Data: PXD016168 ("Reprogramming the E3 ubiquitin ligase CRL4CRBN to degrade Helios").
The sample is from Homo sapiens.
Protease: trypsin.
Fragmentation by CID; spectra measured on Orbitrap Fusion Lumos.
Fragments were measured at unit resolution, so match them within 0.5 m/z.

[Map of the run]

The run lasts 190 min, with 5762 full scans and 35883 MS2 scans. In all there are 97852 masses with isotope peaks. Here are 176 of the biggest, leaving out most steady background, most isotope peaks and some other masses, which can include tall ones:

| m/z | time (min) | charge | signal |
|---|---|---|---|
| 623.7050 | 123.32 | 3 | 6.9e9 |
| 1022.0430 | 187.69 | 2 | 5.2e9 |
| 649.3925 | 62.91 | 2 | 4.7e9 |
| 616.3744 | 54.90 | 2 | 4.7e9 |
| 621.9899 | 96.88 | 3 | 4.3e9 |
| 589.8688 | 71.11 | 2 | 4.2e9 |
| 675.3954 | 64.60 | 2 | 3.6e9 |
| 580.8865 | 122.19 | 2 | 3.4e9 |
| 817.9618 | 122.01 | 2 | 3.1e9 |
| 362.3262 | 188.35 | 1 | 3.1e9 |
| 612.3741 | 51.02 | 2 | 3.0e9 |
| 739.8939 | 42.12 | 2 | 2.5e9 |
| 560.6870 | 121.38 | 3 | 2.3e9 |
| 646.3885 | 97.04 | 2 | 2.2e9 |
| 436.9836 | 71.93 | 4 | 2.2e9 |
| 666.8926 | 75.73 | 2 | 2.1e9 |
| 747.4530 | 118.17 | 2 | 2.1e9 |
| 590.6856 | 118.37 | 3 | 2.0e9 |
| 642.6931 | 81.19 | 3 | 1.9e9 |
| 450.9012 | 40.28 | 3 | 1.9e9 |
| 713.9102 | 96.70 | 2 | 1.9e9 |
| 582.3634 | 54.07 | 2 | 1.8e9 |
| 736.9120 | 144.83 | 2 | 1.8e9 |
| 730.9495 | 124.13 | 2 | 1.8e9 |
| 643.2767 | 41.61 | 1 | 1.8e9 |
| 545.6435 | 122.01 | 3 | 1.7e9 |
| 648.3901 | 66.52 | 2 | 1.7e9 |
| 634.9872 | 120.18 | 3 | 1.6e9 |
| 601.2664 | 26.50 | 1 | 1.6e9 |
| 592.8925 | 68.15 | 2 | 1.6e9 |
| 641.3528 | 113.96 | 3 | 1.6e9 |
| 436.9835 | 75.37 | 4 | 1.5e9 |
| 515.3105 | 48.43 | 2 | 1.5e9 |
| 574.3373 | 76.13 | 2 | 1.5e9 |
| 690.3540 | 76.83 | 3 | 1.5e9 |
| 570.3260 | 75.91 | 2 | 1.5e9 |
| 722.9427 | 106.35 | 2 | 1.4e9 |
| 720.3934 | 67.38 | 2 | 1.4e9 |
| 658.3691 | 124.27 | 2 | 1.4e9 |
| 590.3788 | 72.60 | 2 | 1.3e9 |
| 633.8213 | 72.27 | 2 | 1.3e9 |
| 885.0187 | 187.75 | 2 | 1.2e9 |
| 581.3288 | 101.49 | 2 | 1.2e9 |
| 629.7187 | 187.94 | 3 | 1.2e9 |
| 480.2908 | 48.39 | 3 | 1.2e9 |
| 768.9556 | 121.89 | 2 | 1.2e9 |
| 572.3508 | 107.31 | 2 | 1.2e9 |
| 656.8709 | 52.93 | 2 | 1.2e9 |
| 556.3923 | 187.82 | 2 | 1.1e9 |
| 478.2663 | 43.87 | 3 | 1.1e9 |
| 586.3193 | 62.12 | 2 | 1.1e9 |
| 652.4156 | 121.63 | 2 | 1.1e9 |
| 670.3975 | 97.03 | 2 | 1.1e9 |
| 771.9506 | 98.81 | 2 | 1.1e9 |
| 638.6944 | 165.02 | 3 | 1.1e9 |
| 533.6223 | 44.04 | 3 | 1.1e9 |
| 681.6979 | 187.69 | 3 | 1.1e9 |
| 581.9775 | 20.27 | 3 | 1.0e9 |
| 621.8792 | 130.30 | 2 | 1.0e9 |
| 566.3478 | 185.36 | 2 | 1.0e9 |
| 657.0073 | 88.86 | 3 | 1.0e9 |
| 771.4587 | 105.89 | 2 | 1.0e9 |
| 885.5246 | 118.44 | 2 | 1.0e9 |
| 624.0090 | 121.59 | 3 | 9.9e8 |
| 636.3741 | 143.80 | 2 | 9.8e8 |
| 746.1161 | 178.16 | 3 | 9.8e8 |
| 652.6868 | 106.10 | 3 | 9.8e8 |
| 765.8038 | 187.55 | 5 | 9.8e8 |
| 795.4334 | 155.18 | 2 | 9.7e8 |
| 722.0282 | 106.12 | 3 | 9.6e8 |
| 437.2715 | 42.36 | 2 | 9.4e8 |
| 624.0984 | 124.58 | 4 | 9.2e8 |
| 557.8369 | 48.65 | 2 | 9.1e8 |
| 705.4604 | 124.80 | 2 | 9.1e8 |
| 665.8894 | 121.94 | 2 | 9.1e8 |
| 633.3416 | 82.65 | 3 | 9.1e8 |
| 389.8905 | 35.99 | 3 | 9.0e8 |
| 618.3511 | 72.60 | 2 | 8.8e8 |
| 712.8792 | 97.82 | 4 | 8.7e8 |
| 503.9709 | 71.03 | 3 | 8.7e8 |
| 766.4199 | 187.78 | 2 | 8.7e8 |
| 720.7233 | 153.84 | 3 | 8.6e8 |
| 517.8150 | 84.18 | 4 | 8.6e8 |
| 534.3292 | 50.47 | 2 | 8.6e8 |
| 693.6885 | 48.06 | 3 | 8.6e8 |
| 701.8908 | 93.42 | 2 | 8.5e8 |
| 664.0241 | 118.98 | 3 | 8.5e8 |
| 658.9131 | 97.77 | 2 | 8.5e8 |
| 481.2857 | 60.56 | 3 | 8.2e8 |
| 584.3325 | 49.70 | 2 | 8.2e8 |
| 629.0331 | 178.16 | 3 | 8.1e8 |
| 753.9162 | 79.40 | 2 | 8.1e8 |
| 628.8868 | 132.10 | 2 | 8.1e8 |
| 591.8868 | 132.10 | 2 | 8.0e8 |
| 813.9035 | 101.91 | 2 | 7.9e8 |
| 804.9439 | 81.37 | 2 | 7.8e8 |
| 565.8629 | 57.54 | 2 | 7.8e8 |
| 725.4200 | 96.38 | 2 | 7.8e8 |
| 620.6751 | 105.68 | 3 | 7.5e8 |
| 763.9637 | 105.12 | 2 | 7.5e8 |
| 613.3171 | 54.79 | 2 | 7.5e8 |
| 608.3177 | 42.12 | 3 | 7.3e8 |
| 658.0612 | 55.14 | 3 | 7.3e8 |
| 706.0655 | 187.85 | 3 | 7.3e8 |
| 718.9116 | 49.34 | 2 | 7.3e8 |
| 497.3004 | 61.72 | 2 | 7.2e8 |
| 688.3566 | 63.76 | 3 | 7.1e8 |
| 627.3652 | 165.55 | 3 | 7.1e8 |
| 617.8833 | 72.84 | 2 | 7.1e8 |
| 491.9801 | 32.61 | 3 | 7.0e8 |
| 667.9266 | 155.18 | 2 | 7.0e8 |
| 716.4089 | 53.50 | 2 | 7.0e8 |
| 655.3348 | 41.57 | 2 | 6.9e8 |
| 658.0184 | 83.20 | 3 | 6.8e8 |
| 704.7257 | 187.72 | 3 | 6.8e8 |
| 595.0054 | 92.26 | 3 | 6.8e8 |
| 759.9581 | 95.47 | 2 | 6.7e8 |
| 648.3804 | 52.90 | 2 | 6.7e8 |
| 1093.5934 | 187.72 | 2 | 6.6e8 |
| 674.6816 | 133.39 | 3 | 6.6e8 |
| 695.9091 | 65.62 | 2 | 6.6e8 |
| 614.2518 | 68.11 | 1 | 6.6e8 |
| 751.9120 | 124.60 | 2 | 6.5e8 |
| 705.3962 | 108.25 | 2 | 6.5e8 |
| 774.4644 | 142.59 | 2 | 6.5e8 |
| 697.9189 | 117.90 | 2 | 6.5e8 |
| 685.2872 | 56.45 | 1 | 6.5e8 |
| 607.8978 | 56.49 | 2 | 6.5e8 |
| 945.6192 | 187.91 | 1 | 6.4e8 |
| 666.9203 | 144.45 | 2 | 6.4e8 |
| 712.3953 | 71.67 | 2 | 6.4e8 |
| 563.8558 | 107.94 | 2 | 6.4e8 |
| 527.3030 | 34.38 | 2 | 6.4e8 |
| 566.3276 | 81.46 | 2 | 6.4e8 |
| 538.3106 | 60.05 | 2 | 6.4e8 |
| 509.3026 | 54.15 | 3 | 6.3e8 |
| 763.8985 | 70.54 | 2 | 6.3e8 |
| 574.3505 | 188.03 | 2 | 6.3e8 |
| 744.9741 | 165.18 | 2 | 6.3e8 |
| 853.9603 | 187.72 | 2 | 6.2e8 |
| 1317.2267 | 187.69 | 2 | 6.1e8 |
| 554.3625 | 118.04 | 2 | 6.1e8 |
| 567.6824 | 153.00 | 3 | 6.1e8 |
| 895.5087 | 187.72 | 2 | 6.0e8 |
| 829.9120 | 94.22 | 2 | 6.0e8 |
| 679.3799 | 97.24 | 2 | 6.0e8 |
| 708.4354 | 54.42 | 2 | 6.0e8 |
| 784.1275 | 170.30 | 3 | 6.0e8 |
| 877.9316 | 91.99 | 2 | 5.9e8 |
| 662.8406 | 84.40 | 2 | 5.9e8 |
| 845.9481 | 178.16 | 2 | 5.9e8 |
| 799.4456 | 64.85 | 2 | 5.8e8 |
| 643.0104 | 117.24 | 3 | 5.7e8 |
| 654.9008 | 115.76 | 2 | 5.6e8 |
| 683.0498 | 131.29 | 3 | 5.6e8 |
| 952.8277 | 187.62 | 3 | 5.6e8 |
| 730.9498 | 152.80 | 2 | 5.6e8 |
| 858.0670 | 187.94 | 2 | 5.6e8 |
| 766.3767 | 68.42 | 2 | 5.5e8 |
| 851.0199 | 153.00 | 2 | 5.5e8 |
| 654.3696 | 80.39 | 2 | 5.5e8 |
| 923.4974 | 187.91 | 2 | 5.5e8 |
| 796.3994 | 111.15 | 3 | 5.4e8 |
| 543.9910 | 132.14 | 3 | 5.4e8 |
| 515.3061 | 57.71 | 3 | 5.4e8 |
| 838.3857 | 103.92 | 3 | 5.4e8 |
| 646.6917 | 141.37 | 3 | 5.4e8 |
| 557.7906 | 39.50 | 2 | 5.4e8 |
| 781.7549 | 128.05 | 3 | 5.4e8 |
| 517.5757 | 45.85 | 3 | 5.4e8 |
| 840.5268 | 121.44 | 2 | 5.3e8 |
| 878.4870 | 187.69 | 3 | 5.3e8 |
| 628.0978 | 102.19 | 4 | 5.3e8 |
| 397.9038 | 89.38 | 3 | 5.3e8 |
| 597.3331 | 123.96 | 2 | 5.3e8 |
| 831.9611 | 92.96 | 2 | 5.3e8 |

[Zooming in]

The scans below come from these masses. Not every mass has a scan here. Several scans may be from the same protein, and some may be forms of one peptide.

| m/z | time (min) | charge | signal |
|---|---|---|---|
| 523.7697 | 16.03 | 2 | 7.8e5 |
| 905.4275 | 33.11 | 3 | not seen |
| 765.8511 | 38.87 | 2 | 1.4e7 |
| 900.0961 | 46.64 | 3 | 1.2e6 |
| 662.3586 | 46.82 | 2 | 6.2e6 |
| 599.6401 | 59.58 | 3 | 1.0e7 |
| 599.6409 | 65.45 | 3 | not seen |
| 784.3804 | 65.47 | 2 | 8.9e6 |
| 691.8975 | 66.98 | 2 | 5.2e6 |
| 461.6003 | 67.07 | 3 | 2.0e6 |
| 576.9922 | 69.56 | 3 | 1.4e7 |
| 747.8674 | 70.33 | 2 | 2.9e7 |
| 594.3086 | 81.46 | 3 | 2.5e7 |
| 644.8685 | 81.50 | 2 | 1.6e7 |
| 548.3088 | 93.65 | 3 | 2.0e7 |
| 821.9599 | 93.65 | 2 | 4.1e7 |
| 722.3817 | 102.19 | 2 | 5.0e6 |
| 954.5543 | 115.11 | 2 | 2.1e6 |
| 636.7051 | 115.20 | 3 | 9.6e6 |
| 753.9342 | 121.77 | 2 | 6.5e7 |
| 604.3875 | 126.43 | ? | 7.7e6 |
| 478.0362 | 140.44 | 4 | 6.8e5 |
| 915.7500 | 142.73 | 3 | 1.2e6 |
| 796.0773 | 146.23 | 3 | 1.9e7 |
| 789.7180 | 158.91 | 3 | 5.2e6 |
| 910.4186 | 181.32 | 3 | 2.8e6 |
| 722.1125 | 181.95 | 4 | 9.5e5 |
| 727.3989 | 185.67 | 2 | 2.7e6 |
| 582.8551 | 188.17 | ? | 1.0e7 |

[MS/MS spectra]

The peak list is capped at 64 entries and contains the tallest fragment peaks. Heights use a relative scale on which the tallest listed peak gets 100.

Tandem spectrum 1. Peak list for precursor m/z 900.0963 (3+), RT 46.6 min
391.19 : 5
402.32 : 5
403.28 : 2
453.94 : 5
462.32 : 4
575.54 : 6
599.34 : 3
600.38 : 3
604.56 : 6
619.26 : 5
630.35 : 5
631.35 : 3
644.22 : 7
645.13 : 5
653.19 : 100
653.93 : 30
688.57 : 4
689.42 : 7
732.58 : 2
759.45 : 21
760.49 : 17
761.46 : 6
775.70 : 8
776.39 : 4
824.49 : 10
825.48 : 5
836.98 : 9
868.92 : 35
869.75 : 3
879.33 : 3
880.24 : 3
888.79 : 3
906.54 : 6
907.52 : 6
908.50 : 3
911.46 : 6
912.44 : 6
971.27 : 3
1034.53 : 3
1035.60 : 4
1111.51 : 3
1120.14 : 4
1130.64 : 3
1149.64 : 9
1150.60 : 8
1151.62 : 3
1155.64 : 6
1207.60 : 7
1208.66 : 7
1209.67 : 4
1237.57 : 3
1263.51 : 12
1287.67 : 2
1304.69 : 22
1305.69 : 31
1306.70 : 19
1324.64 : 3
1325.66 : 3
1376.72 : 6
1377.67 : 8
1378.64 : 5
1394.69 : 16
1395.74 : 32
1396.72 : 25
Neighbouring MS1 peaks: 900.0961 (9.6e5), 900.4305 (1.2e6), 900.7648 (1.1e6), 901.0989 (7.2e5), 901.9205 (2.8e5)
Peak identities: y3 +TDR (391.19), y4 +A (462.32), y5 +H (599.34), y7 +PQ (824.49), y8 +S (911.46), y11 +PAQ (1207.60), y11++ (604.56), y12 +P (1304.69), y12++ (653.19), y13++ +A (688.57), b2 +(+229.16)-AT (402.32), b4 +PM (630.35), b5 +E (759.45), b6 +F (906.54), b7 +Q (1034.53), b8 +D (1149.64), b11 +SSA (1394.69), y12-NH3 (1287.67), b10-H2O (1305.69), b11-H2O (1376.72), b11-NH3 (1377.67), a9 (1208.66), y7 13C (825.48), b10-H2O 13C (1306.70), b11-NH3 13C (1378.64)
First choice: (+229.16)-ATPMEFQDSSAPPAQSPQHATDR (99%)
From: Microtubule organization protein AKNA (AKNA, Q7Z591)

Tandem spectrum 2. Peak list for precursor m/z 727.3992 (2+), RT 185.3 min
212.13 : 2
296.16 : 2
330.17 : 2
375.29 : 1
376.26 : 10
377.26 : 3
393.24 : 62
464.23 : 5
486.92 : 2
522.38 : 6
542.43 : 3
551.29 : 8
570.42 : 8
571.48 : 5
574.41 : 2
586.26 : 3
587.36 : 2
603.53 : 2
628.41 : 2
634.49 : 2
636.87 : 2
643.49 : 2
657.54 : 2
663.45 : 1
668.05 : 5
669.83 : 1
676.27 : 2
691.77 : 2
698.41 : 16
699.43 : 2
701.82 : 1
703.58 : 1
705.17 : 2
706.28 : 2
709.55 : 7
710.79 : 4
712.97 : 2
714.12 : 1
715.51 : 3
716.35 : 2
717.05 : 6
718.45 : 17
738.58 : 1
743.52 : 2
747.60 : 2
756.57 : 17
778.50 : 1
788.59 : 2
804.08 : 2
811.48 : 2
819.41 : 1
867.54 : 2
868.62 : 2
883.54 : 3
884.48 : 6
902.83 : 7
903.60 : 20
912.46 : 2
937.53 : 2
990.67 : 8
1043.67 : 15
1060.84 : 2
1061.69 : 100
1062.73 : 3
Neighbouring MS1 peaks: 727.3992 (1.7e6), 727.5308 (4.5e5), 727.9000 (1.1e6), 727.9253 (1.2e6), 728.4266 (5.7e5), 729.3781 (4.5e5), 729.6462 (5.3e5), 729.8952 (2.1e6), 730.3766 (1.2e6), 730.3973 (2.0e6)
Peak identities: y2 +NY (296.16), y3 +P (393.24), y4 +A (464.23), y5 +S (551.29), y6 +F (698.41), y7 +I (811.48), y8 +T (912.46), b3 +(+229.16)-NVV (542.43), b4 +T (643.49), b5 +I (756.57), b6 +F (903.60), b7 +S (990.67), b8 +A (1061.69), y3-NH3 (376.26), b8-H2O (1043.67), parent-H2O++ (718.45), y3-NH3 13C (377.26), y6 13C (699.43), b8 13C (1062.73)
First choice: (+229.16)-NVVTIFSAPNY (99%)
From: Serine/threonine-protein phosphatase 2A catalytic subunit beta isoform (PPP2CB, P62714) (or a close relative)

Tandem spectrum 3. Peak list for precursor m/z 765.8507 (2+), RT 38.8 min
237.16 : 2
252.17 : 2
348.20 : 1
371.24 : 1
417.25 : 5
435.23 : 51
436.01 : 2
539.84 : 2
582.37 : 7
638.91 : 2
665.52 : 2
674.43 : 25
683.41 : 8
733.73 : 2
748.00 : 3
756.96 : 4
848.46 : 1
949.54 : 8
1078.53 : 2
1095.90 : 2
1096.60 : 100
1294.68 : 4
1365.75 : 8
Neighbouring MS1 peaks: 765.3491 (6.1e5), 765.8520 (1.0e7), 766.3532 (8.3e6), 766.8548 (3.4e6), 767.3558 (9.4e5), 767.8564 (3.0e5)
Peak identities: y2 +AM(+15.99) (237.16), y4 +PT (435.23), y5 +F (582.37), y6 +T (683.41), b6 (848.46), b7 +T (949.54), b8 +F (1096.60), b10 +PT (1294.68), b11 +A (1365.75), y4-H2O (417.25), b8-H2O (1078.53), parent-H2O++ (756.96)
First choice: (+229.16)-SQSSNDTFPTAM(+15.99) (99%)
From: Fumarate hydratase, mitochondrial (FH, P07954)

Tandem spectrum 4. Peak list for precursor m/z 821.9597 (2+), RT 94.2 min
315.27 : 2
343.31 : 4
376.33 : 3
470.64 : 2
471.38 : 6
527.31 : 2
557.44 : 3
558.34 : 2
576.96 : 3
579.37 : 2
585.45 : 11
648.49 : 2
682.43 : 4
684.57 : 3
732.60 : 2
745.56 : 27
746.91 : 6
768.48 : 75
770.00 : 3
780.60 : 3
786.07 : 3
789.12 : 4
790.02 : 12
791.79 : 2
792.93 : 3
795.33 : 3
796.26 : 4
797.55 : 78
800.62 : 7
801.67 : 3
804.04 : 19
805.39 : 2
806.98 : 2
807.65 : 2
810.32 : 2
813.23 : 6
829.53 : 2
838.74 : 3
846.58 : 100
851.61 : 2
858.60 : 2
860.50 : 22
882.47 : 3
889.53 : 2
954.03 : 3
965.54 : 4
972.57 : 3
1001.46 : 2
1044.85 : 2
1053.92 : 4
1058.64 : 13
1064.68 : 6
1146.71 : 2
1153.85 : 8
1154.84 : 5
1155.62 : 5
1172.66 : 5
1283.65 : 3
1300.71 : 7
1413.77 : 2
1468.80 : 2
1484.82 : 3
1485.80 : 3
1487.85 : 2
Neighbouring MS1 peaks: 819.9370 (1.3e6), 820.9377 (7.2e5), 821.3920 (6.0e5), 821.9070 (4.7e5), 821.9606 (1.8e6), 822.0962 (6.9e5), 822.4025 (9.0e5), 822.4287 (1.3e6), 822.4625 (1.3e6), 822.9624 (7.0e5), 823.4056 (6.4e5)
Peak identities: y4 (579.37), y7 +PAV (846.58), y9 +PD (1058.64), y10 +N (1172.66), y11 +Q (1300.71), b1 +(+229.16)-I (343.31), b2 +Q (471.38), b3 +N (585.45), b4 +P (682.43), b5 +D (797.55), b7 +PA (965.54), b8 +V (1064.68), b11 +YQL (1468.80), y7-NH3 (829.53), y11-NH3 (1283.65), b5-NH3 (780.60), a3 (557.44)
First choice: (+229.16)-IQNPDPAVYQLR (99%)
From: T cell receptor alpha chain constant (TRAC, P01848) (or a close relative)

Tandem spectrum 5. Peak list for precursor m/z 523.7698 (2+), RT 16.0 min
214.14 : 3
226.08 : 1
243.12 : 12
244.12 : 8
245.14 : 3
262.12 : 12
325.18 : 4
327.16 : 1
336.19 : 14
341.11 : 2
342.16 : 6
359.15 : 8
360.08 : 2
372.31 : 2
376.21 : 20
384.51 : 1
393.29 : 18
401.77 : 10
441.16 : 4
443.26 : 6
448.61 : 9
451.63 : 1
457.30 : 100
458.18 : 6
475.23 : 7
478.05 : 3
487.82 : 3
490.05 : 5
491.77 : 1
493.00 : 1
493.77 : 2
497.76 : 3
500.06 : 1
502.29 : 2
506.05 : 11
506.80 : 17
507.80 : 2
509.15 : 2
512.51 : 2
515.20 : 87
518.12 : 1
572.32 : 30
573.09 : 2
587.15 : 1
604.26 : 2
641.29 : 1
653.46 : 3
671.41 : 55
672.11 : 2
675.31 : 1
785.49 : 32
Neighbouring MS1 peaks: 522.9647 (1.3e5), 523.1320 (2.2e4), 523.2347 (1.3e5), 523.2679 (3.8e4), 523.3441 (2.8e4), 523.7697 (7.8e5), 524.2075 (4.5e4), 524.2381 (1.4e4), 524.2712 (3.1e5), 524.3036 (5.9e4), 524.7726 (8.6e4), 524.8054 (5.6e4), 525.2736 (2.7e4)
Peak identities: y2 +QD (262.12), y3 +N (376.21), y4 +V (475.23), y5 +E (604.26), b2 +(+229.16)-AA (372.31), b3 +A (443.26), b4 +E (572.32), b5 +V (671.41), b6 +N (785.49), y3-NH3 (359.15), b5-H2O (653.46), parent-H2O++ (515.20), y3-NH3 13C (360.08)
First choice: (+229.16)-AAAEVNQD (99%)
From: Fumarate hydratase, mitochondrial (FH, P07954)

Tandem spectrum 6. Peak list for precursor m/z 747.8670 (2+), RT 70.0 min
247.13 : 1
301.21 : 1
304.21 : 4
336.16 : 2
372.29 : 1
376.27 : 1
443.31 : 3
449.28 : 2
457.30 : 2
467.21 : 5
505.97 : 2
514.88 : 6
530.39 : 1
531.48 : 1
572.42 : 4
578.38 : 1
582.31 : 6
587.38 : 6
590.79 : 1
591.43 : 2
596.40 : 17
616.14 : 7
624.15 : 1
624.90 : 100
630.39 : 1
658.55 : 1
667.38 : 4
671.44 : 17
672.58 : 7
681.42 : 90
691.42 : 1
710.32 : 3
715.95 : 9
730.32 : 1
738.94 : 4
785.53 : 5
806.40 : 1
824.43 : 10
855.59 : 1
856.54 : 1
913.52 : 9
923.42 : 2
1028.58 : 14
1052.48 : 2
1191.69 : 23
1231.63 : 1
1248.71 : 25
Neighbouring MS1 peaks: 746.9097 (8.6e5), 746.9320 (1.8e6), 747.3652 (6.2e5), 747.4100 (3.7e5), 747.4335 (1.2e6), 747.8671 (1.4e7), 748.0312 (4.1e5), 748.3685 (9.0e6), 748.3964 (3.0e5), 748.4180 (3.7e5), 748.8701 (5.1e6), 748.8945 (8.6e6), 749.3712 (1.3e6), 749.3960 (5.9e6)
Compared with scan 5, the neutral mass is about 448.19 Da heavier. Shared peaks include scan 5's b3, b4, b5 and b6. Moved by the same mass: that scan's y2 to 710.32 (y6 here), y3 to 824.43 (y7 here), y4 to 923.42 (y8 here).
Peak identities: y3 +GLD (304.21), y4 +Y (467.21), y5 +D (582.31), y6 +Q (710.32), y7 +N (824.43), y8 +V (923.42), b3 +(+229.16)-AAA (443.31), b4 +E (572.42), b5 +V (671.44), b6 +N (785.53), b7 +Q (913.52), b8 +D (1028.58), b9 +Y (1191.69), b10 +G (1248.71), y4-H2O (449.28), parent-H2O++ (738.94), b5 13C (672.58)
First choice: (+229.16)-AAAEVNQDYGLD (99%)
From: Fumarate hydratase, mitochondrial (FH, P07954)

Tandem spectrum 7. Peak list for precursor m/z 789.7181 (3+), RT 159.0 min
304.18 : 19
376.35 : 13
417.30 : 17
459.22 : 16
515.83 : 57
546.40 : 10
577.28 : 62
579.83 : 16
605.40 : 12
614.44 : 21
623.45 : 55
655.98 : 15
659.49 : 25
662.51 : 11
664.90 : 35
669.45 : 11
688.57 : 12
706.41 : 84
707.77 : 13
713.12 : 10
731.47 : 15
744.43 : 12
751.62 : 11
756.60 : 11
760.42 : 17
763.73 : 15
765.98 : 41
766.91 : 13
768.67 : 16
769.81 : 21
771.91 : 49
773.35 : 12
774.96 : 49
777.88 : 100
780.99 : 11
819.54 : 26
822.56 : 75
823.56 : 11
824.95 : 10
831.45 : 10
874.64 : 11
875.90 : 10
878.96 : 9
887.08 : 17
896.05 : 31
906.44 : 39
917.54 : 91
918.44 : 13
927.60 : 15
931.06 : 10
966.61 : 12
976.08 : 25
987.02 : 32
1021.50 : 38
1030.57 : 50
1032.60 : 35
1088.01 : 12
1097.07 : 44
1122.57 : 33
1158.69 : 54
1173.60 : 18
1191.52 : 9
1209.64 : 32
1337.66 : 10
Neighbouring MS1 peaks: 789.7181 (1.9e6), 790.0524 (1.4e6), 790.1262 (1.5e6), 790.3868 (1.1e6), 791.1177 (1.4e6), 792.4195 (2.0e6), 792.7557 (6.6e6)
Peak identities: none made
First choice: unknown

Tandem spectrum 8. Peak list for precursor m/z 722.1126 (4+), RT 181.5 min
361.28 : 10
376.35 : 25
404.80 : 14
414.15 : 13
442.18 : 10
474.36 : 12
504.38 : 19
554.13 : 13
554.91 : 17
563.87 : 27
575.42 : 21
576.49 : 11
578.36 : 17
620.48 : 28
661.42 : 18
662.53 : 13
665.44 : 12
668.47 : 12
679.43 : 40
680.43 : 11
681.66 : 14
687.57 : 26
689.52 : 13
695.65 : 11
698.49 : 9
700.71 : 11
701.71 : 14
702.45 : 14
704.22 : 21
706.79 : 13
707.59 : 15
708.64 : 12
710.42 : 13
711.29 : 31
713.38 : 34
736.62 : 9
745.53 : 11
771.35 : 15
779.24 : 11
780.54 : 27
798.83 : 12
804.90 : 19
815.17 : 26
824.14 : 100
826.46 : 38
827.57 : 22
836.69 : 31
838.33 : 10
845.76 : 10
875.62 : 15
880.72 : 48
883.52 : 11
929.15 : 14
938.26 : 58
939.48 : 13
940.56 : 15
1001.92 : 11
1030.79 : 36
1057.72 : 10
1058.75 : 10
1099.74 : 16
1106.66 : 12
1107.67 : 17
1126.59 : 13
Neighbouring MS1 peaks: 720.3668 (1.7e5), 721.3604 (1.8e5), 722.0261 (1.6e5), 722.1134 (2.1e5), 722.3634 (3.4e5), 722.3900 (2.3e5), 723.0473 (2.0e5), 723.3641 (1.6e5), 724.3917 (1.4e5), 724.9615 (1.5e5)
Peak identities: y3 +VSR (361.28), y4 +L (474.36), y5 +T (575.42), y7 +GL (745.53), y12++ (665.44), y14++ +ET (780.54), y15++ +S (824.14), y16++ +I (880.72), y17++ +D (938.26), y19++ +GQ (1030.79), b4 (578.36), b5 +T (679.43), b6 +F (826.46), b7 +G (883.52), b9 +QD (1126.59), b13++ (779.24), b19++ (1099.74), b5-H2O (661.42), b5 13C (680.43), b6 13C (827.57)
First choice: (+229.16)-GAGYTFGQDISETFNHAN(+0.98)GLTLVSR (75%) / (+229.16)-GAGYTFGQDISETFN(+0.98)HANGLTLVSR (15%)
From: Serine/threonine-protein phosphatase 2A catalytic subunit beta isoform (PPP2CB, P62714) (or a close relative)

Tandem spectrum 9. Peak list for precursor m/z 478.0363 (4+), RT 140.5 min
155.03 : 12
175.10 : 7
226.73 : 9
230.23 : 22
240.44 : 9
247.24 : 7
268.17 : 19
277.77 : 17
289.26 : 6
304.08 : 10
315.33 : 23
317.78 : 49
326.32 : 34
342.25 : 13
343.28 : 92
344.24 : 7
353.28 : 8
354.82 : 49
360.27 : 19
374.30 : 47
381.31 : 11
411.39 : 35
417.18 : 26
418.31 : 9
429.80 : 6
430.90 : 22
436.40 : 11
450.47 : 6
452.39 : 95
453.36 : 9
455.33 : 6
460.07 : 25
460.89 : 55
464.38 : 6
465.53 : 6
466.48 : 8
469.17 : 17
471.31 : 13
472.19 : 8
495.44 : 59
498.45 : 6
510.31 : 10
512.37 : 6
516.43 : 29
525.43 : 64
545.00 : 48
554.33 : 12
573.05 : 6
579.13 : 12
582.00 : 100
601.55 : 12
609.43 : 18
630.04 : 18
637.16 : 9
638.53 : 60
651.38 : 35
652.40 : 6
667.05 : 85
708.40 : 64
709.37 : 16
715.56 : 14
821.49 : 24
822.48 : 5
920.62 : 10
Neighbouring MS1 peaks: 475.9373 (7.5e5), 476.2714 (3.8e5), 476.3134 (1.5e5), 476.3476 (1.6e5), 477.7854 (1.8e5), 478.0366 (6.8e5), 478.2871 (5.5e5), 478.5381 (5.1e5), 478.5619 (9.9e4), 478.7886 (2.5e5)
Peak identities: y1 +R (175.10), y2 +E (304.08), y3 +L (417.18), y4 +H (554.33), y4++ (277.77), y5 +P (651.38), y5++ (326.32), y6 +G (708.40), y6++ (354.82), y7 +L (821.49), y7++ (411.39), y8 +V (920.62), y8++ (460.89), y9++ +E (525.43), y10++ +L (582.00), y11++ +L (638.53), y12++ +G (667.05), y13++ +P (715.56), b1 +(+229.16)-L (343.28), b3++ +HP (289.26), b4++ +G (317.78), b5++ +L (374.30), b6++ +L (430.90), b7++ +E (495.44), b8++ +V (545.00), b9++ +L (601.55), b10++ +G (630.04), y9-H2O++ (516.43), a1 (315.33), a2 (452.39), y3 13C (418.31), y5 13C (652.40), y6 13C (709.37), y7 13C (822.48)
First choice: (+229.16)-LHPGLLEVLGPHLER (99%)
From: Torsin-3A (TOR3A, Q9H497)

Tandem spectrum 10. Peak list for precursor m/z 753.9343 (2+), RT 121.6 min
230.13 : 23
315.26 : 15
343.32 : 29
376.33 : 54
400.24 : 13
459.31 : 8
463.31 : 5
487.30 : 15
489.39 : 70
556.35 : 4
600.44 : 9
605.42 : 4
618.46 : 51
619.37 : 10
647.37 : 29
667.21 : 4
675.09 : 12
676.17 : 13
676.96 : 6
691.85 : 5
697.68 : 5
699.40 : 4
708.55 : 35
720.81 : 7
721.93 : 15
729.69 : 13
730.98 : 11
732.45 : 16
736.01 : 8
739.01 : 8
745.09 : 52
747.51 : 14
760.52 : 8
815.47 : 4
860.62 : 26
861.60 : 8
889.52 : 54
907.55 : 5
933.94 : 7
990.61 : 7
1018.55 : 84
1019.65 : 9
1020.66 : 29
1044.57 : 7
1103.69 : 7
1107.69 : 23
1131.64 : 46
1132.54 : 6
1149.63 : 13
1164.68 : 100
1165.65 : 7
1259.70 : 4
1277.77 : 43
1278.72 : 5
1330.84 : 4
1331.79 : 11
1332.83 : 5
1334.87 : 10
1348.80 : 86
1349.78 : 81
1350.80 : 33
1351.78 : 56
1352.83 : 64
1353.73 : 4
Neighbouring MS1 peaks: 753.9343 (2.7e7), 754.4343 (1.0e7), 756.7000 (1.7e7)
Peak identities: y1 +K(+229.16) (376.33), y2 +L (489.39), y3 +E (618.46), y4 +E (747.51), y5 +L (860.62), y6 +C(+57.02) (1020.66), y7 +S (1107.69), y8 +G (1164.68), b1 +(+229.16)-L (343.32), b2 +G (400.24), b3 +S (487.30), b4 +C(+57.02) (647.37), b5 +L (760.52), b6 +E (889.52), b7 +E (1018.55), b8 +L (1131.64), y3-H2O (600.44), a1 (315.26), a3 (459.31), a5 (732.45), a7 (990.61), a8 (1103.69), parent-H2O++ (745.09), y3 13C (619.37), y5 13C (861.60), b7 13C (1019.65), b8 13C (1132.54), y8 13C (1165.65)
First choice: (+229.16)-LGSC(+57.02)LEELK(+229.16) (99%)
From: Microtubule organization protein AKNA (AKNA, Q7Z591)

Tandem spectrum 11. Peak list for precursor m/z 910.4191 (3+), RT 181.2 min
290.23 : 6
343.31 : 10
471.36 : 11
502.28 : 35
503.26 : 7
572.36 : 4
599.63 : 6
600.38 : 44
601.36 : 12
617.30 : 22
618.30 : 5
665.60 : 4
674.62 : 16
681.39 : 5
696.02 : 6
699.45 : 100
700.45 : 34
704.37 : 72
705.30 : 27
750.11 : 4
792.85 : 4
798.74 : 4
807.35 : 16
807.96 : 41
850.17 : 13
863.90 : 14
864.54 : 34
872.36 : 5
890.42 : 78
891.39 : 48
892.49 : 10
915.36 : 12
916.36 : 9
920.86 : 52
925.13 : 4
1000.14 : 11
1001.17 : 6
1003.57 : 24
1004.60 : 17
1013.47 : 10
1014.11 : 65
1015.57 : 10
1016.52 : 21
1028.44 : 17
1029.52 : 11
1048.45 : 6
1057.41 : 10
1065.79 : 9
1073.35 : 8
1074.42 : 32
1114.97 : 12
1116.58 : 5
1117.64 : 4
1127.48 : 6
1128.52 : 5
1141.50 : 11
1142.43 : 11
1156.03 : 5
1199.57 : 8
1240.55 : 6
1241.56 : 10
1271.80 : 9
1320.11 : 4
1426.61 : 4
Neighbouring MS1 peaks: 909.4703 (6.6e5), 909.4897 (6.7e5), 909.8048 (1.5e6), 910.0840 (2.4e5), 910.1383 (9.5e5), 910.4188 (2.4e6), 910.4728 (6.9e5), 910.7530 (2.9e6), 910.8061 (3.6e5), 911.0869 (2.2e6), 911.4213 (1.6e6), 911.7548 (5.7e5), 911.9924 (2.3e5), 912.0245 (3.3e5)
Peak identities: y2 +DR (290.23), y4 +PD (502.28), y5 +D (617.30), y6 +S (704.37), y7 +W (890.42), y8 +L (1003.57), y9 +L (1116.58), y18++ (1065.79), b1 +(+229.16)-L (343.31), b2 +Q (471.36), b3 +E (600.38), b4 +V (699.45), b10++ (674.62), b11++ +C(+47.98) (750.11), b12++ +D (807.35), b13++ +L (863.90), b14++ +L (920.86), b15++ +W (1013.47), b17++ +SD (1114.97), y7-H2O (872.36), b4-H2O (681.39), b10-H2O++ (665.60), a3 (572.36), y4 13C (503.26), b3 13C (601.36), y5 13C (618.30), b4 13C (700.45), y6 13C (705.30), y7 13C (891.39), y8 13C (1004.60), y9 13C (1117.64)
First choice: (+229.16)-LQEVPHEGPMC(+47.98)DLLWSDPDDR (85%) / something else (15%)
From: Serine/threonine-protein phosphatase 2A catalytic subunit beta isoform (PPP2CB, P62714) (or a close relative)

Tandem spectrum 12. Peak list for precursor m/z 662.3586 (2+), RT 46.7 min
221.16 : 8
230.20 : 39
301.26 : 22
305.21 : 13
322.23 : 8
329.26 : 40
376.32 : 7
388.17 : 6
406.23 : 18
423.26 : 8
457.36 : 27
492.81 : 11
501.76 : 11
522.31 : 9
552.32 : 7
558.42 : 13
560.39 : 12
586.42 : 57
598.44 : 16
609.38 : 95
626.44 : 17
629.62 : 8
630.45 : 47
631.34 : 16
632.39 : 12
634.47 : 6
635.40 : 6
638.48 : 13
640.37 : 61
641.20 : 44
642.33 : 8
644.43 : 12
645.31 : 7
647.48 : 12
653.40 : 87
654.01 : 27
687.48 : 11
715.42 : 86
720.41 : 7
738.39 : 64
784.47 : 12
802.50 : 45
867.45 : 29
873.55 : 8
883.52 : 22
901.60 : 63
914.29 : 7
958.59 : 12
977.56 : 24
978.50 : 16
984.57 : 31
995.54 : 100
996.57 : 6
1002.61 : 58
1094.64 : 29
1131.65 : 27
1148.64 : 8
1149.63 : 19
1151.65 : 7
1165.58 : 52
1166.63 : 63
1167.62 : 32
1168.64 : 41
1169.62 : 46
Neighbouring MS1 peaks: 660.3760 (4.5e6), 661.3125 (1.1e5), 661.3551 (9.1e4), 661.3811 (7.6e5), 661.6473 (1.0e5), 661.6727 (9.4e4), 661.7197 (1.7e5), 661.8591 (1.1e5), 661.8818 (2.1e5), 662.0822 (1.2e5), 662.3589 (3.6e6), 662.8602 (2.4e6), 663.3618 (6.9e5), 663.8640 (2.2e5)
Peak identities: y2 +FR (322.23), y3 +T (423.26), y4 +V (522.31), y5 +S (609.38), y6 +E (738.39), y7 +E (867.45), y8 +Q (995.54), b1 +(+229.16)-V (329.26), b2 +Q (457.36), b3 +E (586.42), b4 +E (715.42), b5 +S (802.50), b6 +V (901.60), b7 +T (1002.61), b8 +F (1149.63), y3-NH3 (406.23), y6-H2O (720.41), y8-H2O (977.56), b5-H2O (784.47), b6-H2O (883.52), b7-H2O (984.57), b8-H2O (1131.65), a1 (301.26), a3 (558.42), a4 (687.48), a6 (873.55), y2-NH3 or y5++ (305.21), parent-H2O++ (653.40), y8 13C (996.57)
First choice: (+229.16)-VQEESVTFR (99%)
From: Cell cycle checkpoint protein RAD1 (RAD1, O60671)

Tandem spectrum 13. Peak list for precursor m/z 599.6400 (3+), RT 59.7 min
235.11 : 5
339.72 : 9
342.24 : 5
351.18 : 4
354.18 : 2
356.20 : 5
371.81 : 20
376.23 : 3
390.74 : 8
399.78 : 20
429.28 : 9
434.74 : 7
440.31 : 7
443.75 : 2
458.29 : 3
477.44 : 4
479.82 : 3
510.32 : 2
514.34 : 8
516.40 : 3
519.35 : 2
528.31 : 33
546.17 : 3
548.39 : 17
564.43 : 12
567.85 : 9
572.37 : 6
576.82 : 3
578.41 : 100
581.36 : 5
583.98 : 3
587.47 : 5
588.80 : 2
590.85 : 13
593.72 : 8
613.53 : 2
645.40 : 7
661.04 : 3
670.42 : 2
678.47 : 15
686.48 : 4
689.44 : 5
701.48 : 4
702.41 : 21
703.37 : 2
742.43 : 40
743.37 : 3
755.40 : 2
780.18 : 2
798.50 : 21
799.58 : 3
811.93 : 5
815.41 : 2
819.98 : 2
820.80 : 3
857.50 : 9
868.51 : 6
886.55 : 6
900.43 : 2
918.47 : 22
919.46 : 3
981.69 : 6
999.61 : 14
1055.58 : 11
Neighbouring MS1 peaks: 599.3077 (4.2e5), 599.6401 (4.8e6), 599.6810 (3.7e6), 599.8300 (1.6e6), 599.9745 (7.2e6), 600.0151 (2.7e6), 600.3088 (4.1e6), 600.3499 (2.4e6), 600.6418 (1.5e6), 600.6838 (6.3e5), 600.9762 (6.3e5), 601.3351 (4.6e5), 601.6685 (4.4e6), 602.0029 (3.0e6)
Peak identities: y4 (548.39), y5 +P (645.40), y6 +P (742.43), y6++ (371.81), y11++ (670.42), b2 +(+229.16)-LD (458.29), b3 +E (587.47), b4 +D (702.41), b6 +SE (918.47), b7 +H (1055.58), b7++ (528.31), b8++ +P (576.82), b12++ (811.93), b8-H2O++ (567.85), parent-H2O+++ (593.72), b4 13C (703.37), y6 13C (743.37), b6 13C (919.46)
First choice: (+229.16)-LDEDSEHPPM(+15.99)ILR (99%)
From: WD repeat domain phosphoinositide-interacting protein 2 (WIPI2, Q9Y4P8)

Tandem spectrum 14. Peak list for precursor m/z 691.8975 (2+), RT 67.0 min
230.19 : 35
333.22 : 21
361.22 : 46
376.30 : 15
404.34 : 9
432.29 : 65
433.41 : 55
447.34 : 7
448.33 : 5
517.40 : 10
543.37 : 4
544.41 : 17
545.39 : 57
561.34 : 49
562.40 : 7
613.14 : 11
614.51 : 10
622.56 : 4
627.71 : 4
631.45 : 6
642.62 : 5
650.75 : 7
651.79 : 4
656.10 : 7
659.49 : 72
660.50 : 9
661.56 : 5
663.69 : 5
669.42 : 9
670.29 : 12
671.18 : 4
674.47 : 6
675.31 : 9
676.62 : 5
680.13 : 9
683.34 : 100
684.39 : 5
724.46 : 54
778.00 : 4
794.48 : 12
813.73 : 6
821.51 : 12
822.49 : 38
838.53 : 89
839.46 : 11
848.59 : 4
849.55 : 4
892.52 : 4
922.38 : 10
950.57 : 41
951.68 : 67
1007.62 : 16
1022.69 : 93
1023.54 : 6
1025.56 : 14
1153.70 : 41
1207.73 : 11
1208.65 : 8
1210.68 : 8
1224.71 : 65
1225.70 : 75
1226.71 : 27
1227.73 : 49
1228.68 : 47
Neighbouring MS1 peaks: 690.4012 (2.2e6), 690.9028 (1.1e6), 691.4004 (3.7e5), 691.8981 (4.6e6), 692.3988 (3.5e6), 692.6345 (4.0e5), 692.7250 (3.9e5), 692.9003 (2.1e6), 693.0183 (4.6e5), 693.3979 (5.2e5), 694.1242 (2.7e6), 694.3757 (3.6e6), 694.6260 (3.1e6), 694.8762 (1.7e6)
Peak identities: y1 +K(+229.16) (376.30), y3 +QG (561.34), y4 +Y (724.46), y5 +N (838.53), y6 +L (951.68), y7 +A (1022.69), b1 +(+229.16)-M (361.22), b2 +A (432.29), b3 +L (545.39), b4 +N (659.49), b5 +Y (822.49), b6 +Q (950.57), b7 +G (1007.62), y3-H2O (543.37), y3-NH3 (544.41), y5-NH3 (821.51), a1 (333.22), a2 (404.34), a3 (517.40), a4 (631.45), a5 (794.48), y3 13C (562.40), b4 13C (660.50), y5 13C (839.46), y7 13C (1023.54)
First choice: (+229.16)-MALNYQGK(+229.16) (99%)
From: Phospholipid-transporting ATPase IG (ATP11C, Q8NB49)

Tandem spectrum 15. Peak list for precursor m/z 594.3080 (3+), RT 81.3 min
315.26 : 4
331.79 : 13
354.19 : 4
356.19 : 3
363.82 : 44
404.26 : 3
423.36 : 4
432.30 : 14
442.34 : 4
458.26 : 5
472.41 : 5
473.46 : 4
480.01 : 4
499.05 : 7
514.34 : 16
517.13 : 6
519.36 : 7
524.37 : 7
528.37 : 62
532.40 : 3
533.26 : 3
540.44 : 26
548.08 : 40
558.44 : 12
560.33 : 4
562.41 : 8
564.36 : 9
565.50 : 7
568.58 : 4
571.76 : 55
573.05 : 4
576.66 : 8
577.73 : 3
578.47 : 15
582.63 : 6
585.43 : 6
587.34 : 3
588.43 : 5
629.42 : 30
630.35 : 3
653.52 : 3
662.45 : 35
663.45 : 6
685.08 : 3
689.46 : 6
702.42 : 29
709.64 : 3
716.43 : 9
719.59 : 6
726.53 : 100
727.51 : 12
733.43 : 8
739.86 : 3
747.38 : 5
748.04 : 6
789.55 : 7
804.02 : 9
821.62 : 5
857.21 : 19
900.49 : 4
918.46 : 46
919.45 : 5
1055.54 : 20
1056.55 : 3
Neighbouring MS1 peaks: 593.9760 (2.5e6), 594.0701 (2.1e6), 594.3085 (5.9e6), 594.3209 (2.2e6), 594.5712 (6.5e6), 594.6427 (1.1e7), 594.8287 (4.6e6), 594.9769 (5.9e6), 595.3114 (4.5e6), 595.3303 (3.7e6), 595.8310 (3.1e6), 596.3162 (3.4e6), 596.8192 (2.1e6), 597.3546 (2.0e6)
Against scan 13, the neutral mass is about 16.00 Da lighter. Recurring here: that scan's b2, b3, b4, b6, b7 and b7++. Moved by the same mass, divided by the ion's charge: that scan's b12++ to 804.02, y4 to 532.40, y5 to 629.42, y6 to 726.53, y6++ to 363.82.
Peak identities: y4 (532.40), y5 +P (629.42), y6 +P (726.53), y6++ (363.82), y7++ +H (432.30), y8+++ +E (331.79), y9++ +S (540.44), y11++ +ED (662.45), b2 +(+229.16)-LD (458.26), b3 +E (587.34), b4 +D (702.42), b5 +S (789.55), b6 +E (918.46), b7 +H (1055.54), b7++ (528.37), b11++ (747.38), b12++ +L (804.02), y4-H2O (514.34), b6-H2O (900.49), y5 13C (630.35), y6 13C (727.51), b6 13C (919.45), b7 13C (1056.55)
First choice: (+229.16)-LDEDSEHPPMILR (99%)
From: WD repeat domain phosphoinositide-interacting protein 2 (WIPI2, Q9Y4P8)

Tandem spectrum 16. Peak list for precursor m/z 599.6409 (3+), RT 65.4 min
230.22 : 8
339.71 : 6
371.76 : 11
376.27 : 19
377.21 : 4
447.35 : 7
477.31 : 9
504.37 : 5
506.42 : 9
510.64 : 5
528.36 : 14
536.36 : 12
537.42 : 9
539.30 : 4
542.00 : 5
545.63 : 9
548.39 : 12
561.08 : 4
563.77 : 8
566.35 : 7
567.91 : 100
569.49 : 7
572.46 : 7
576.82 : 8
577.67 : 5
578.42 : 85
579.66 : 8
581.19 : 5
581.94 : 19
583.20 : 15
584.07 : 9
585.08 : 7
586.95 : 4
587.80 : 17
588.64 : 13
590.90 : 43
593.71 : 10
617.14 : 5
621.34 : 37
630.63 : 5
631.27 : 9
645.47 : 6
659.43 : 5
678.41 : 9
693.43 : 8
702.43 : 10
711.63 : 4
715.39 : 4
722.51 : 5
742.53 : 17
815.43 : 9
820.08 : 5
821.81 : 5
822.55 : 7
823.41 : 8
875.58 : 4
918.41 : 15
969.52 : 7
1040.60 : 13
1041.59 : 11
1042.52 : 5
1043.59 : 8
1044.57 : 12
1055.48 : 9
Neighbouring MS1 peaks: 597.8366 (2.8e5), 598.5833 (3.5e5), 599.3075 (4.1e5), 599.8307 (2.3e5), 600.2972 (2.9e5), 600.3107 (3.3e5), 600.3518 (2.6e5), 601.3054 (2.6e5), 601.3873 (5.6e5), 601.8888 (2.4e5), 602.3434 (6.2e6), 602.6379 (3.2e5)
Same precursor as scan 13, but 6 min later. Recurring here: scan 13's b6, b7, b7++, b8++, y4, y5, y6 and y6++.
Peak identities: y4 (548.39), y5 +P (645.47), y6 +P (742.53), y6++ (371.76), b4 (702.43), b6 +SE (918.41), b7 +H (1055.48), b7++ (528.36), b8++ +P (576.82), b8-H2O++ (567.91), parent-H2O+++ (593.71)
First choice: (+229.16)-LDEDSEHPPM(+15.99)ILR (90%)
From: WD repeat domain phosphoinositide-interacting protein 2 (WIPI2, Q9Y4P8)

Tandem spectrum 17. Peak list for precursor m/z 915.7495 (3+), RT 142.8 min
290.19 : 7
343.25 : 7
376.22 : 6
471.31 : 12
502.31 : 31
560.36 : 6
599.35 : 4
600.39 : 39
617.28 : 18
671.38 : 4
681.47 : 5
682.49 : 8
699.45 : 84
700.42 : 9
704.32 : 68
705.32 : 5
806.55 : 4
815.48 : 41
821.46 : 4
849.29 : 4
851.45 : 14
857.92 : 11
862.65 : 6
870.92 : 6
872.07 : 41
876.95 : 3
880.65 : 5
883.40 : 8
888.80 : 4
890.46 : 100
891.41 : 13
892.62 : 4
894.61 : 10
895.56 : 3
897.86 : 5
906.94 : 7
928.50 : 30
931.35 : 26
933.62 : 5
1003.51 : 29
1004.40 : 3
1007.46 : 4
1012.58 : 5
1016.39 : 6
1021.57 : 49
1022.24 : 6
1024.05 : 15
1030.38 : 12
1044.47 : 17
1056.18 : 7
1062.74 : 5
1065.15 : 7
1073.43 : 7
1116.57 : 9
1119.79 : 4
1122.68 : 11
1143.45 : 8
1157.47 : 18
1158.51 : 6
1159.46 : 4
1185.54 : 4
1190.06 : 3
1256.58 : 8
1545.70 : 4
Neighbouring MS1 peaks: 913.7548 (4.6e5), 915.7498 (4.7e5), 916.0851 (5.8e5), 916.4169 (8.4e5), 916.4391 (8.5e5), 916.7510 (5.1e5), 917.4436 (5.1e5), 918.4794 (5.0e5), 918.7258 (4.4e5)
Compared with scan 11, this peptide measures about 15.99 Da heavier. Shared peaks include that scan's b4, y2, y4, y5, y6, y7, y8 and y9. Shifted by that mass, divided by the ion's charge: that scan's b12++ to 815.48, b13++ to 872.07, b14++ to 928.50, b15++ to 1021.57, b17++ to 1122.68.
Peak identities: y2 +DR (290.19), y4 +PD (502.31), y5 +D (617.28), y6 +S (704.32), y7 +W (890.46), y8 +L (1003.51), y9 +L (1116.57), y15++ (906.94), y17++ +PH (1024.05), y18++ +V (1073.43), b1 +(+229.16)-L (343.25), b2 +Q (471.31), b3 +E (600.39), b4 +V (699.45), b6 +PH (933.62), b7 +E (1062.74), b8++ +G (560.36), b12++ (815.48), b13++ +L (872.07), b14++ +L (928.50), b15++ +W (1021.57), b17++ +SD (1122.68), y5-H2O (599.35), y15-H2O++ (897.86), b4-H2O (681.47), b12-H2O++ (806.55), b15-H2O++ (1012.58), b16-H2O++ (1056.18), b4 13C (700.42), y6 13C (705.32), y7 13C (891.41), y8 13C (1004.40)
First choice: (+229.16)-LQEVPHEGPM(+15.99)C(+47.98)DLLWSDPDDR (85%) / something else (15%)
From: Serine/threonine-protein phosphatase 2A catalytic subunit beta isoform (PPP2CB, P62714) (or a close relative)

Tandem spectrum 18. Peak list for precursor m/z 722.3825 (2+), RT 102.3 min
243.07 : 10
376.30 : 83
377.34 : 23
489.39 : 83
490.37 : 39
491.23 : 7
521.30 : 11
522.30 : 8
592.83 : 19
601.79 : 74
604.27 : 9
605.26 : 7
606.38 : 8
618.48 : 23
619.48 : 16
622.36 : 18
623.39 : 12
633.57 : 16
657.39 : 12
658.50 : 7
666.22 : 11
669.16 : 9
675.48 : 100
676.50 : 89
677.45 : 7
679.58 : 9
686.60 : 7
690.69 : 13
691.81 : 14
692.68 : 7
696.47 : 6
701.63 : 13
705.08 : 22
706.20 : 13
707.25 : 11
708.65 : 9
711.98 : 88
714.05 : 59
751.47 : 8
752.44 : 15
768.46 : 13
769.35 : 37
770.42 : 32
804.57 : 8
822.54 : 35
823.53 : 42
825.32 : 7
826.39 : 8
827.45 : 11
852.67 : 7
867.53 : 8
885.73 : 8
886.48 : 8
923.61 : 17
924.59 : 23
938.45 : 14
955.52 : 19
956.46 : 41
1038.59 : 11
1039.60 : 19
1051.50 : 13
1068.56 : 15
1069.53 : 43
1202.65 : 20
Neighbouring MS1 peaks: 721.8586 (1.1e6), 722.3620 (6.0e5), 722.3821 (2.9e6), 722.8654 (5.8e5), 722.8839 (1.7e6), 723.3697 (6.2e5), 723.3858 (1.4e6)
Peak identities: y1 +K(+229.16) (376.30), y2 +L (489.39), y3 +E (618.48), y4 +G (675.48), y5 +F (822.54), y6 +T (923.61), y7 +D (1038.59), y8++ +Y (601.79), b2 +IE (243.07), b4 +YD (521.30), b5 +T (622.36), b6 +F (769.35), b7 +G (826.39), b8 +E (955.52), b9 +L (1068.56), y5-H2O (804.57), b5-H2O (604.27), b6-H2O (751.47), y1 13C (377.34)
First choice: IEYDTFGELK(+229.16) (99%)
From: Fumarate hydratase, mitochondrial (FH, P07954)

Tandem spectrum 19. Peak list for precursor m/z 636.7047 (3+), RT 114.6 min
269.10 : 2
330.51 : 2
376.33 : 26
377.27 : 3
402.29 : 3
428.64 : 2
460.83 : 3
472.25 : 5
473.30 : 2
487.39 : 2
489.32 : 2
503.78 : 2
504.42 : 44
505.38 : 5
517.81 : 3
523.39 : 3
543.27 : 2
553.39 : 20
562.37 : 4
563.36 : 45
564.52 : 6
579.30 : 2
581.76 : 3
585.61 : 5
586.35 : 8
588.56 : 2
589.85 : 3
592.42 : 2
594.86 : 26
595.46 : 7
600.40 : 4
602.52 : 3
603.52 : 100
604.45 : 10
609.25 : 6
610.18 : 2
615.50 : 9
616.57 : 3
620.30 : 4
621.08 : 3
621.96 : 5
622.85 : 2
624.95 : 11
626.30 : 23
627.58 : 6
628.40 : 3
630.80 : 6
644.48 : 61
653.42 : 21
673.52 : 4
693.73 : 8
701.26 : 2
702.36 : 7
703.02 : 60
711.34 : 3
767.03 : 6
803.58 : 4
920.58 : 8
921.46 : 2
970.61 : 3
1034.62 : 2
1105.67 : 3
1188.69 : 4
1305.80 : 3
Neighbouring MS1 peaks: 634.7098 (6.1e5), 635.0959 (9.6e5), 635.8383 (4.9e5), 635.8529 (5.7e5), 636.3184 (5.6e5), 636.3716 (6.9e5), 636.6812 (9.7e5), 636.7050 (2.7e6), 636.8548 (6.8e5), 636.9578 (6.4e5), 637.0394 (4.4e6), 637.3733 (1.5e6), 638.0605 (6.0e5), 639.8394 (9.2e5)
Peak identities: y1 +K(+229.16) (376.33), y2 +Q (504.42), y3 +V (603.52), y5 +TV (803.58), y5++ (402.29), y9++ (624.95), y10++ +P (673.52), b3 +(+229.16)-GYI (563.36), b6 +PPY (920.58), b6++ (460.83), b7 +N (1034.62), b7++ (517.81), b8 +A (1105.67), b8++ (553.39), b10 +TV (1305.80), b10++ (653.42), b11++ +V (703.02), b12++ +Q (767.03), y2-NH3 (487.39), y7-H2O (970.61), b9-H2O (1188.69), b9-H2O++ (594.86), b10-H2O++ (644.48), y1 13C (377.27), y2 13C (505.38), b3 13C (564.52), y3 13C (604.45), b6 13C (921.46)
First choice: (+229.16)-GYIPPYNATVVQK(+229.16) (99%)
From: Glutamyl-tRNA(Gln) amidotransferase subunit A, mitochondrial (QRSL1, Q9H0R6)

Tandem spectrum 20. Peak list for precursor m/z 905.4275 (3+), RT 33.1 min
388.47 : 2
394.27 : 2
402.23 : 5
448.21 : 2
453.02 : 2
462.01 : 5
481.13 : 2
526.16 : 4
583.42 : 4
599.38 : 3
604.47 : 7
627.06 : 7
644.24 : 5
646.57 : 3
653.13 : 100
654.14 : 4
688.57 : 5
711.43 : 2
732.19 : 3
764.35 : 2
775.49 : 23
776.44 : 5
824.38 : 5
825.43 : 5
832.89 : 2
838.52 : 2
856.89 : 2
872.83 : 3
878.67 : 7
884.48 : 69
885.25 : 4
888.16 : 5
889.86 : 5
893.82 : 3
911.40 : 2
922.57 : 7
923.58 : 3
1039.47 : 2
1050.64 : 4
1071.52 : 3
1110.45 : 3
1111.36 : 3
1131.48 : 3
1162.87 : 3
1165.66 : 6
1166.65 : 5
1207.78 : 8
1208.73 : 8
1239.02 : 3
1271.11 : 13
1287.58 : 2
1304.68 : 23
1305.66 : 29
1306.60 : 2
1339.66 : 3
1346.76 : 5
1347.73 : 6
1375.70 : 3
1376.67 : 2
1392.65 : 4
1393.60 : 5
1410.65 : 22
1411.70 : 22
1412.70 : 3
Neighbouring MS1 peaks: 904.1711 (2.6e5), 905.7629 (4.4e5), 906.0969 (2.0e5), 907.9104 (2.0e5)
Compared with scan 1, the neutral mass is about 15.99 Da heavier. Recurring here: that scan's b2, y5, y8, y11++, y12, y12++ and y13++. Moved by the same mass: that scan's b4 to 646.57, b6 to 922.57, b7 to 1050.64, b8 to 1165.66, b11 to 1410.65.
Peak identities: y5 (599.38), y8 +SPQ (911.40), y9 +Q (1039.47), y10 +A (1110.45), y11++ +P (604.47), y12 +P (1304.68), y12++ (653.13), y13 +A (1375.70), y13++ (688.57), b2 +(+229.16)-AT (402.23), b4 +PM(+15.99) (646.57), b6 +EF (922.57), b7 +Q (1050.64), b8 +D (1165.66), b10 +SS (1339.66), b11 +A (1410.65), b14++ +PPA (838.52), b5 or y15++ (775.49), b6 13C (923.58), y10 13C (1111.36), b8 13C (1166.65), y13 13C (1376.67), b11 13C (1411.70)
First choice: (+229.16)-ATPM(+15.99)EFQDSSAPPAQSPQHATDR (99%)
From: Microtubule organization protein AKNA (AKNA, Q7Z591)

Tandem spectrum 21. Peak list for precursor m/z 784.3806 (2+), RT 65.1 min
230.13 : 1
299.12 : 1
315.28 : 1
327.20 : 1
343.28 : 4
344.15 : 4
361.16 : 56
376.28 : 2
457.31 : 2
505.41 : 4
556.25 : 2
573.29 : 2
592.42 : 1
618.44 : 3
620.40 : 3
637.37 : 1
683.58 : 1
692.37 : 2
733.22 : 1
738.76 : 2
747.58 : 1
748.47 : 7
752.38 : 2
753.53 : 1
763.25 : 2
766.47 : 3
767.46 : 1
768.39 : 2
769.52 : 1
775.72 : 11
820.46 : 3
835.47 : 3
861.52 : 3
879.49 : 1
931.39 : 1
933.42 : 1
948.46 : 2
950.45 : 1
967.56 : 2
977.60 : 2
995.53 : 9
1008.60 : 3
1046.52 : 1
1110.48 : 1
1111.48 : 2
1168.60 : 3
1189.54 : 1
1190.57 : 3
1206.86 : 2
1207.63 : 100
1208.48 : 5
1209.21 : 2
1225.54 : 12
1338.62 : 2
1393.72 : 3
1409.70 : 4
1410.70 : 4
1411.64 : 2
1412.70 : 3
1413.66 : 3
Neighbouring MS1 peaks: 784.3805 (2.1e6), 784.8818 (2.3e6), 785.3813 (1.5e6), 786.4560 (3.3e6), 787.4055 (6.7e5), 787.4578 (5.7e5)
Peak identities: y2 +WR (361.16), y4 +PD (573.29), y6 +SC(+57.02) (820.46), y8 +YQ (1111.48), y9 +N (1225.54), b1 +(+229.16)-I (343.28), b2 +N (457.31), b3 +Y (620.40), b4 +Q (748.47), b5 +S (835.47), b6 +C(+57.02) (995.53), b8 +PD (1207.63), b9 +W (1393.72), b8-NH3 (1190.57), parent-H2O++ (775.72)
First choice: (+229.16)-INYQSC(+57.02)PDWR (99%)
From: ADP-ribosyl cyclase/cyclic ADP-ribose hydrolase 1 (CD38, P28907)

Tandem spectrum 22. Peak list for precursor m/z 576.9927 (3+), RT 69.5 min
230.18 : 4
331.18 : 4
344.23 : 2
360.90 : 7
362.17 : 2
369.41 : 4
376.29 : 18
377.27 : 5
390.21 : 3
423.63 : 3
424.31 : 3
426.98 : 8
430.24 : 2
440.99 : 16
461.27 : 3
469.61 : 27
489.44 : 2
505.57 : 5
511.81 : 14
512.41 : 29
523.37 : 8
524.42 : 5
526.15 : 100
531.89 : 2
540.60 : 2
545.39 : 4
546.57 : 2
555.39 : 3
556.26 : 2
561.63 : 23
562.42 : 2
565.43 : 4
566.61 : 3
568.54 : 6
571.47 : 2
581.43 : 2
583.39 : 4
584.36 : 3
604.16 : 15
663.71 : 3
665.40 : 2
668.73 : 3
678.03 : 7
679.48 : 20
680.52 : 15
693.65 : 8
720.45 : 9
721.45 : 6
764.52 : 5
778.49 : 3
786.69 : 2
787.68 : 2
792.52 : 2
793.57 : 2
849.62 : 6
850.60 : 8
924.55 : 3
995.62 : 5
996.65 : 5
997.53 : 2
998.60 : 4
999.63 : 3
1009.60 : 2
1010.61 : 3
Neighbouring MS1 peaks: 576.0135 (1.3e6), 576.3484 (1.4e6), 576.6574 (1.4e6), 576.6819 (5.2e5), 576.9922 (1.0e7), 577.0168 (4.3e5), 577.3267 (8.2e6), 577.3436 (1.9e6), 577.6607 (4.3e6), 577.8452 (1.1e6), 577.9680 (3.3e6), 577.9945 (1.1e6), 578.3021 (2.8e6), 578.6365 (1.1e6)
Peak identities: y1 +K(+229.16) (376.29), y2 +F (523.37), y4 +VG (679.48), y5 +L (792.52), y6 +G (849.62), y7 +C(+57.02) (1009.60), b1 +(+229.16)-N (344.23), b3 +PA (512.41), b4 +A (583.39), b5 +H (720.45), b6++ +C(+57.02) (440.99), b7++ +G (469.61), b8++ +L (526.15), b10++ +VG (604.16), b2-NH3 (424.31), y1 13C (377.27)
First choice: (+229.16)-NPAAHC(+57.02)GLVGFK(+229.16) (99%)
From: Glutamyl-tRNA(Gln) amidotransferase subunit A, mitochondrial (QRSL1, Q9H0R6)

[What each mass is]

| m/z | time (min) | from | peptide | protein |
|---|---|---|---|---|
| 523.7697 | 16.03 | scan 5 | (+229.16)-AAAEVNQD | FH |
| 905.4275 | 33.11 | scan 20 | (+229.16)-ATPM(+15.99)EFQDSSAPPAQSPQHATDR | AKNA |
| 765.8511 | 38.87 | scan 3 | (+229.16)-SQSSNDTFPTAM(+15.99) | FH |
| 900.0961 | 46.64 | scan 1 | (+229.16)-ATPMEFQDSSAPPAQSPQHATDR | AKNA |
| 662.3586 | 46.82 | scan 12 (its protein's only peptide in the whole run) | (+229.16)-VQEESVTFR | RAD1 (rests on one peptide) |
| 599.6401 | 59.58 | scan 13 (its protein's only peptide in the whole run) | (+229.16)-LDEDSEHPPM(+15.99)ILR | WIPI2 (rests on one peptide) |
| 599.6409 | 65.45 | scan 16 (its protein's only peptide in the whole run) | (+229.16)-LDEDSEHPPM(+15.99)ILR | WIPI2 (rests on one peptide) |
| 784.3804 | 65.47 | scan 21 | (+229.16)-INYQSC(+57.02)PDWR | CD38 |
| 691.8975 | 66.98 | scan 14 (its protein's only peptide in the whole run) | (+229.16)-MALNYQGK(+229.16) | ATP11C (rests on one peptide) |
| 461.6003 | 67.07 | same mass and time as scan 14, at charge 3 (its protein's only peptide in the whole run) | (+229.16)-MALNYQGK(+229.16) | ATP11C (rests on one peptide) |
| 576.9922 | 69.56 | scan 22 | (+229.16)-NPAAHC(+57.02)GLVGFK(+229.16) | QRSL1 |
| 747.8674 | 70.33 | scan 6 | (+229.16)-AAAEVNQDYGLD | FH |
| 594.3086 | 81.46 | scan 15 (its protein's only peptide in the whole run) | (+229.16)-LDEDSEHPPMILR | WIPI2 (rests on one peptide) |
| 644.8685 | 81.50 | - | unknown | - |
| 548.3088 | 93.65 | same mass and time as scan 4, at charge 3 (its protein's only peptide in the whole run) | (+229.16)-IQNPDPAVYQLR | TRAC (or a close relative) (rests on one peptide) |
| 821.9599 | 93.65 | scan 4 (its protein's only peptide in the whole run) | (+229.16)-IQNPDPAVYQLR | TRAC (or a close relative) (rests on one peptide) |
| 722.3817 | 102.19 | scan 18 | IEYDTFGELK(+229.16) | FH |
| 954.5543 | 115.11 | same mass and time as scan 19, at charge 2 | (+229.16)-GYIPPYNATVVQK(+229.16) | QRSL1 |
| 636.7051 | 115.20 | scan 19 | (+229.16)-GYIPPYNATVVQK(+229.16) | QRSL1 |
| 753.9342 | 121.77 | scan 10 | (+229.16)-LGSC(+57.02)LEELK(+229.16) | AKNA |
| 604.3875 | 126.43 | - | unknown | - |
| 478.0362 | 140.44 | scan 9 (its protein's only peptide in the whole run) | (+229.16)-LHPGLLEVLGPHLER | TOR3A (rests on one peptide) |
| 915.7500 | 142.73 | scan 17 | (+229.16)-LQEVPHEGPM(+15.99)C(+47.98)DLLWSDPDDR | PPP2CB (or a close relative) |
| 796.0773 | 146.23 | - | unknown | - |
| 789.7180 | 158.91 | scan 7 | unknown | - |
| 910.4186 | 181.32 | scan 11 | (+229.16)-LQEVPHEGPMC(+47.98)DLLWSDPDDR | PPP2CB (or a close relative) |
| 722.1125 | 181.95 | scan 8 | (+229.16)-GAGYTFGQDISETFNHAN(+0.98)GLTLVSR (site uncertain) | PPP2CB (or a close relative) |
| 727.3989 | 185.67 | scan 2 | (+229.16)-NVVTIFSAPNY | PPP2CB (or a close relative) |
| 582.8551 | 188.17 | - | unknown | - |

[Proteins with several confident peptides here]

- Scans 1, 10 and 20: 2 peptides of Microtubule organization protein AKNA (AKNA, Q7Z591). These scans cover residues 257-279 and 648-656 of its 1439 residues.
- Scans 2, 8, 11 and 17: 3 peptides of Serine/threonine-protein phosphatase 2A catalytic subunit beta isoform (PPP2CB, P62714). These scans cover residues 186-206, 215-239 and 255-265 of its 309 residues. Each could also come from a close relative.
- Scans 3, 5, 6 and 18: 4 peptides of Fumarate hydratase, mitochondrial (FH, P07954). These scans cover residues 52-61, 102-113 and 184-195 of its 510 residues.
- Scans 19 and 22: 2 peptides of Glutamyl-tRNA(Gln) amidotransferase subunit A, mitochondrial (QRSL1, Q9H0R6). These scans cover residues 95-107 and 198-209 of its 528 residues.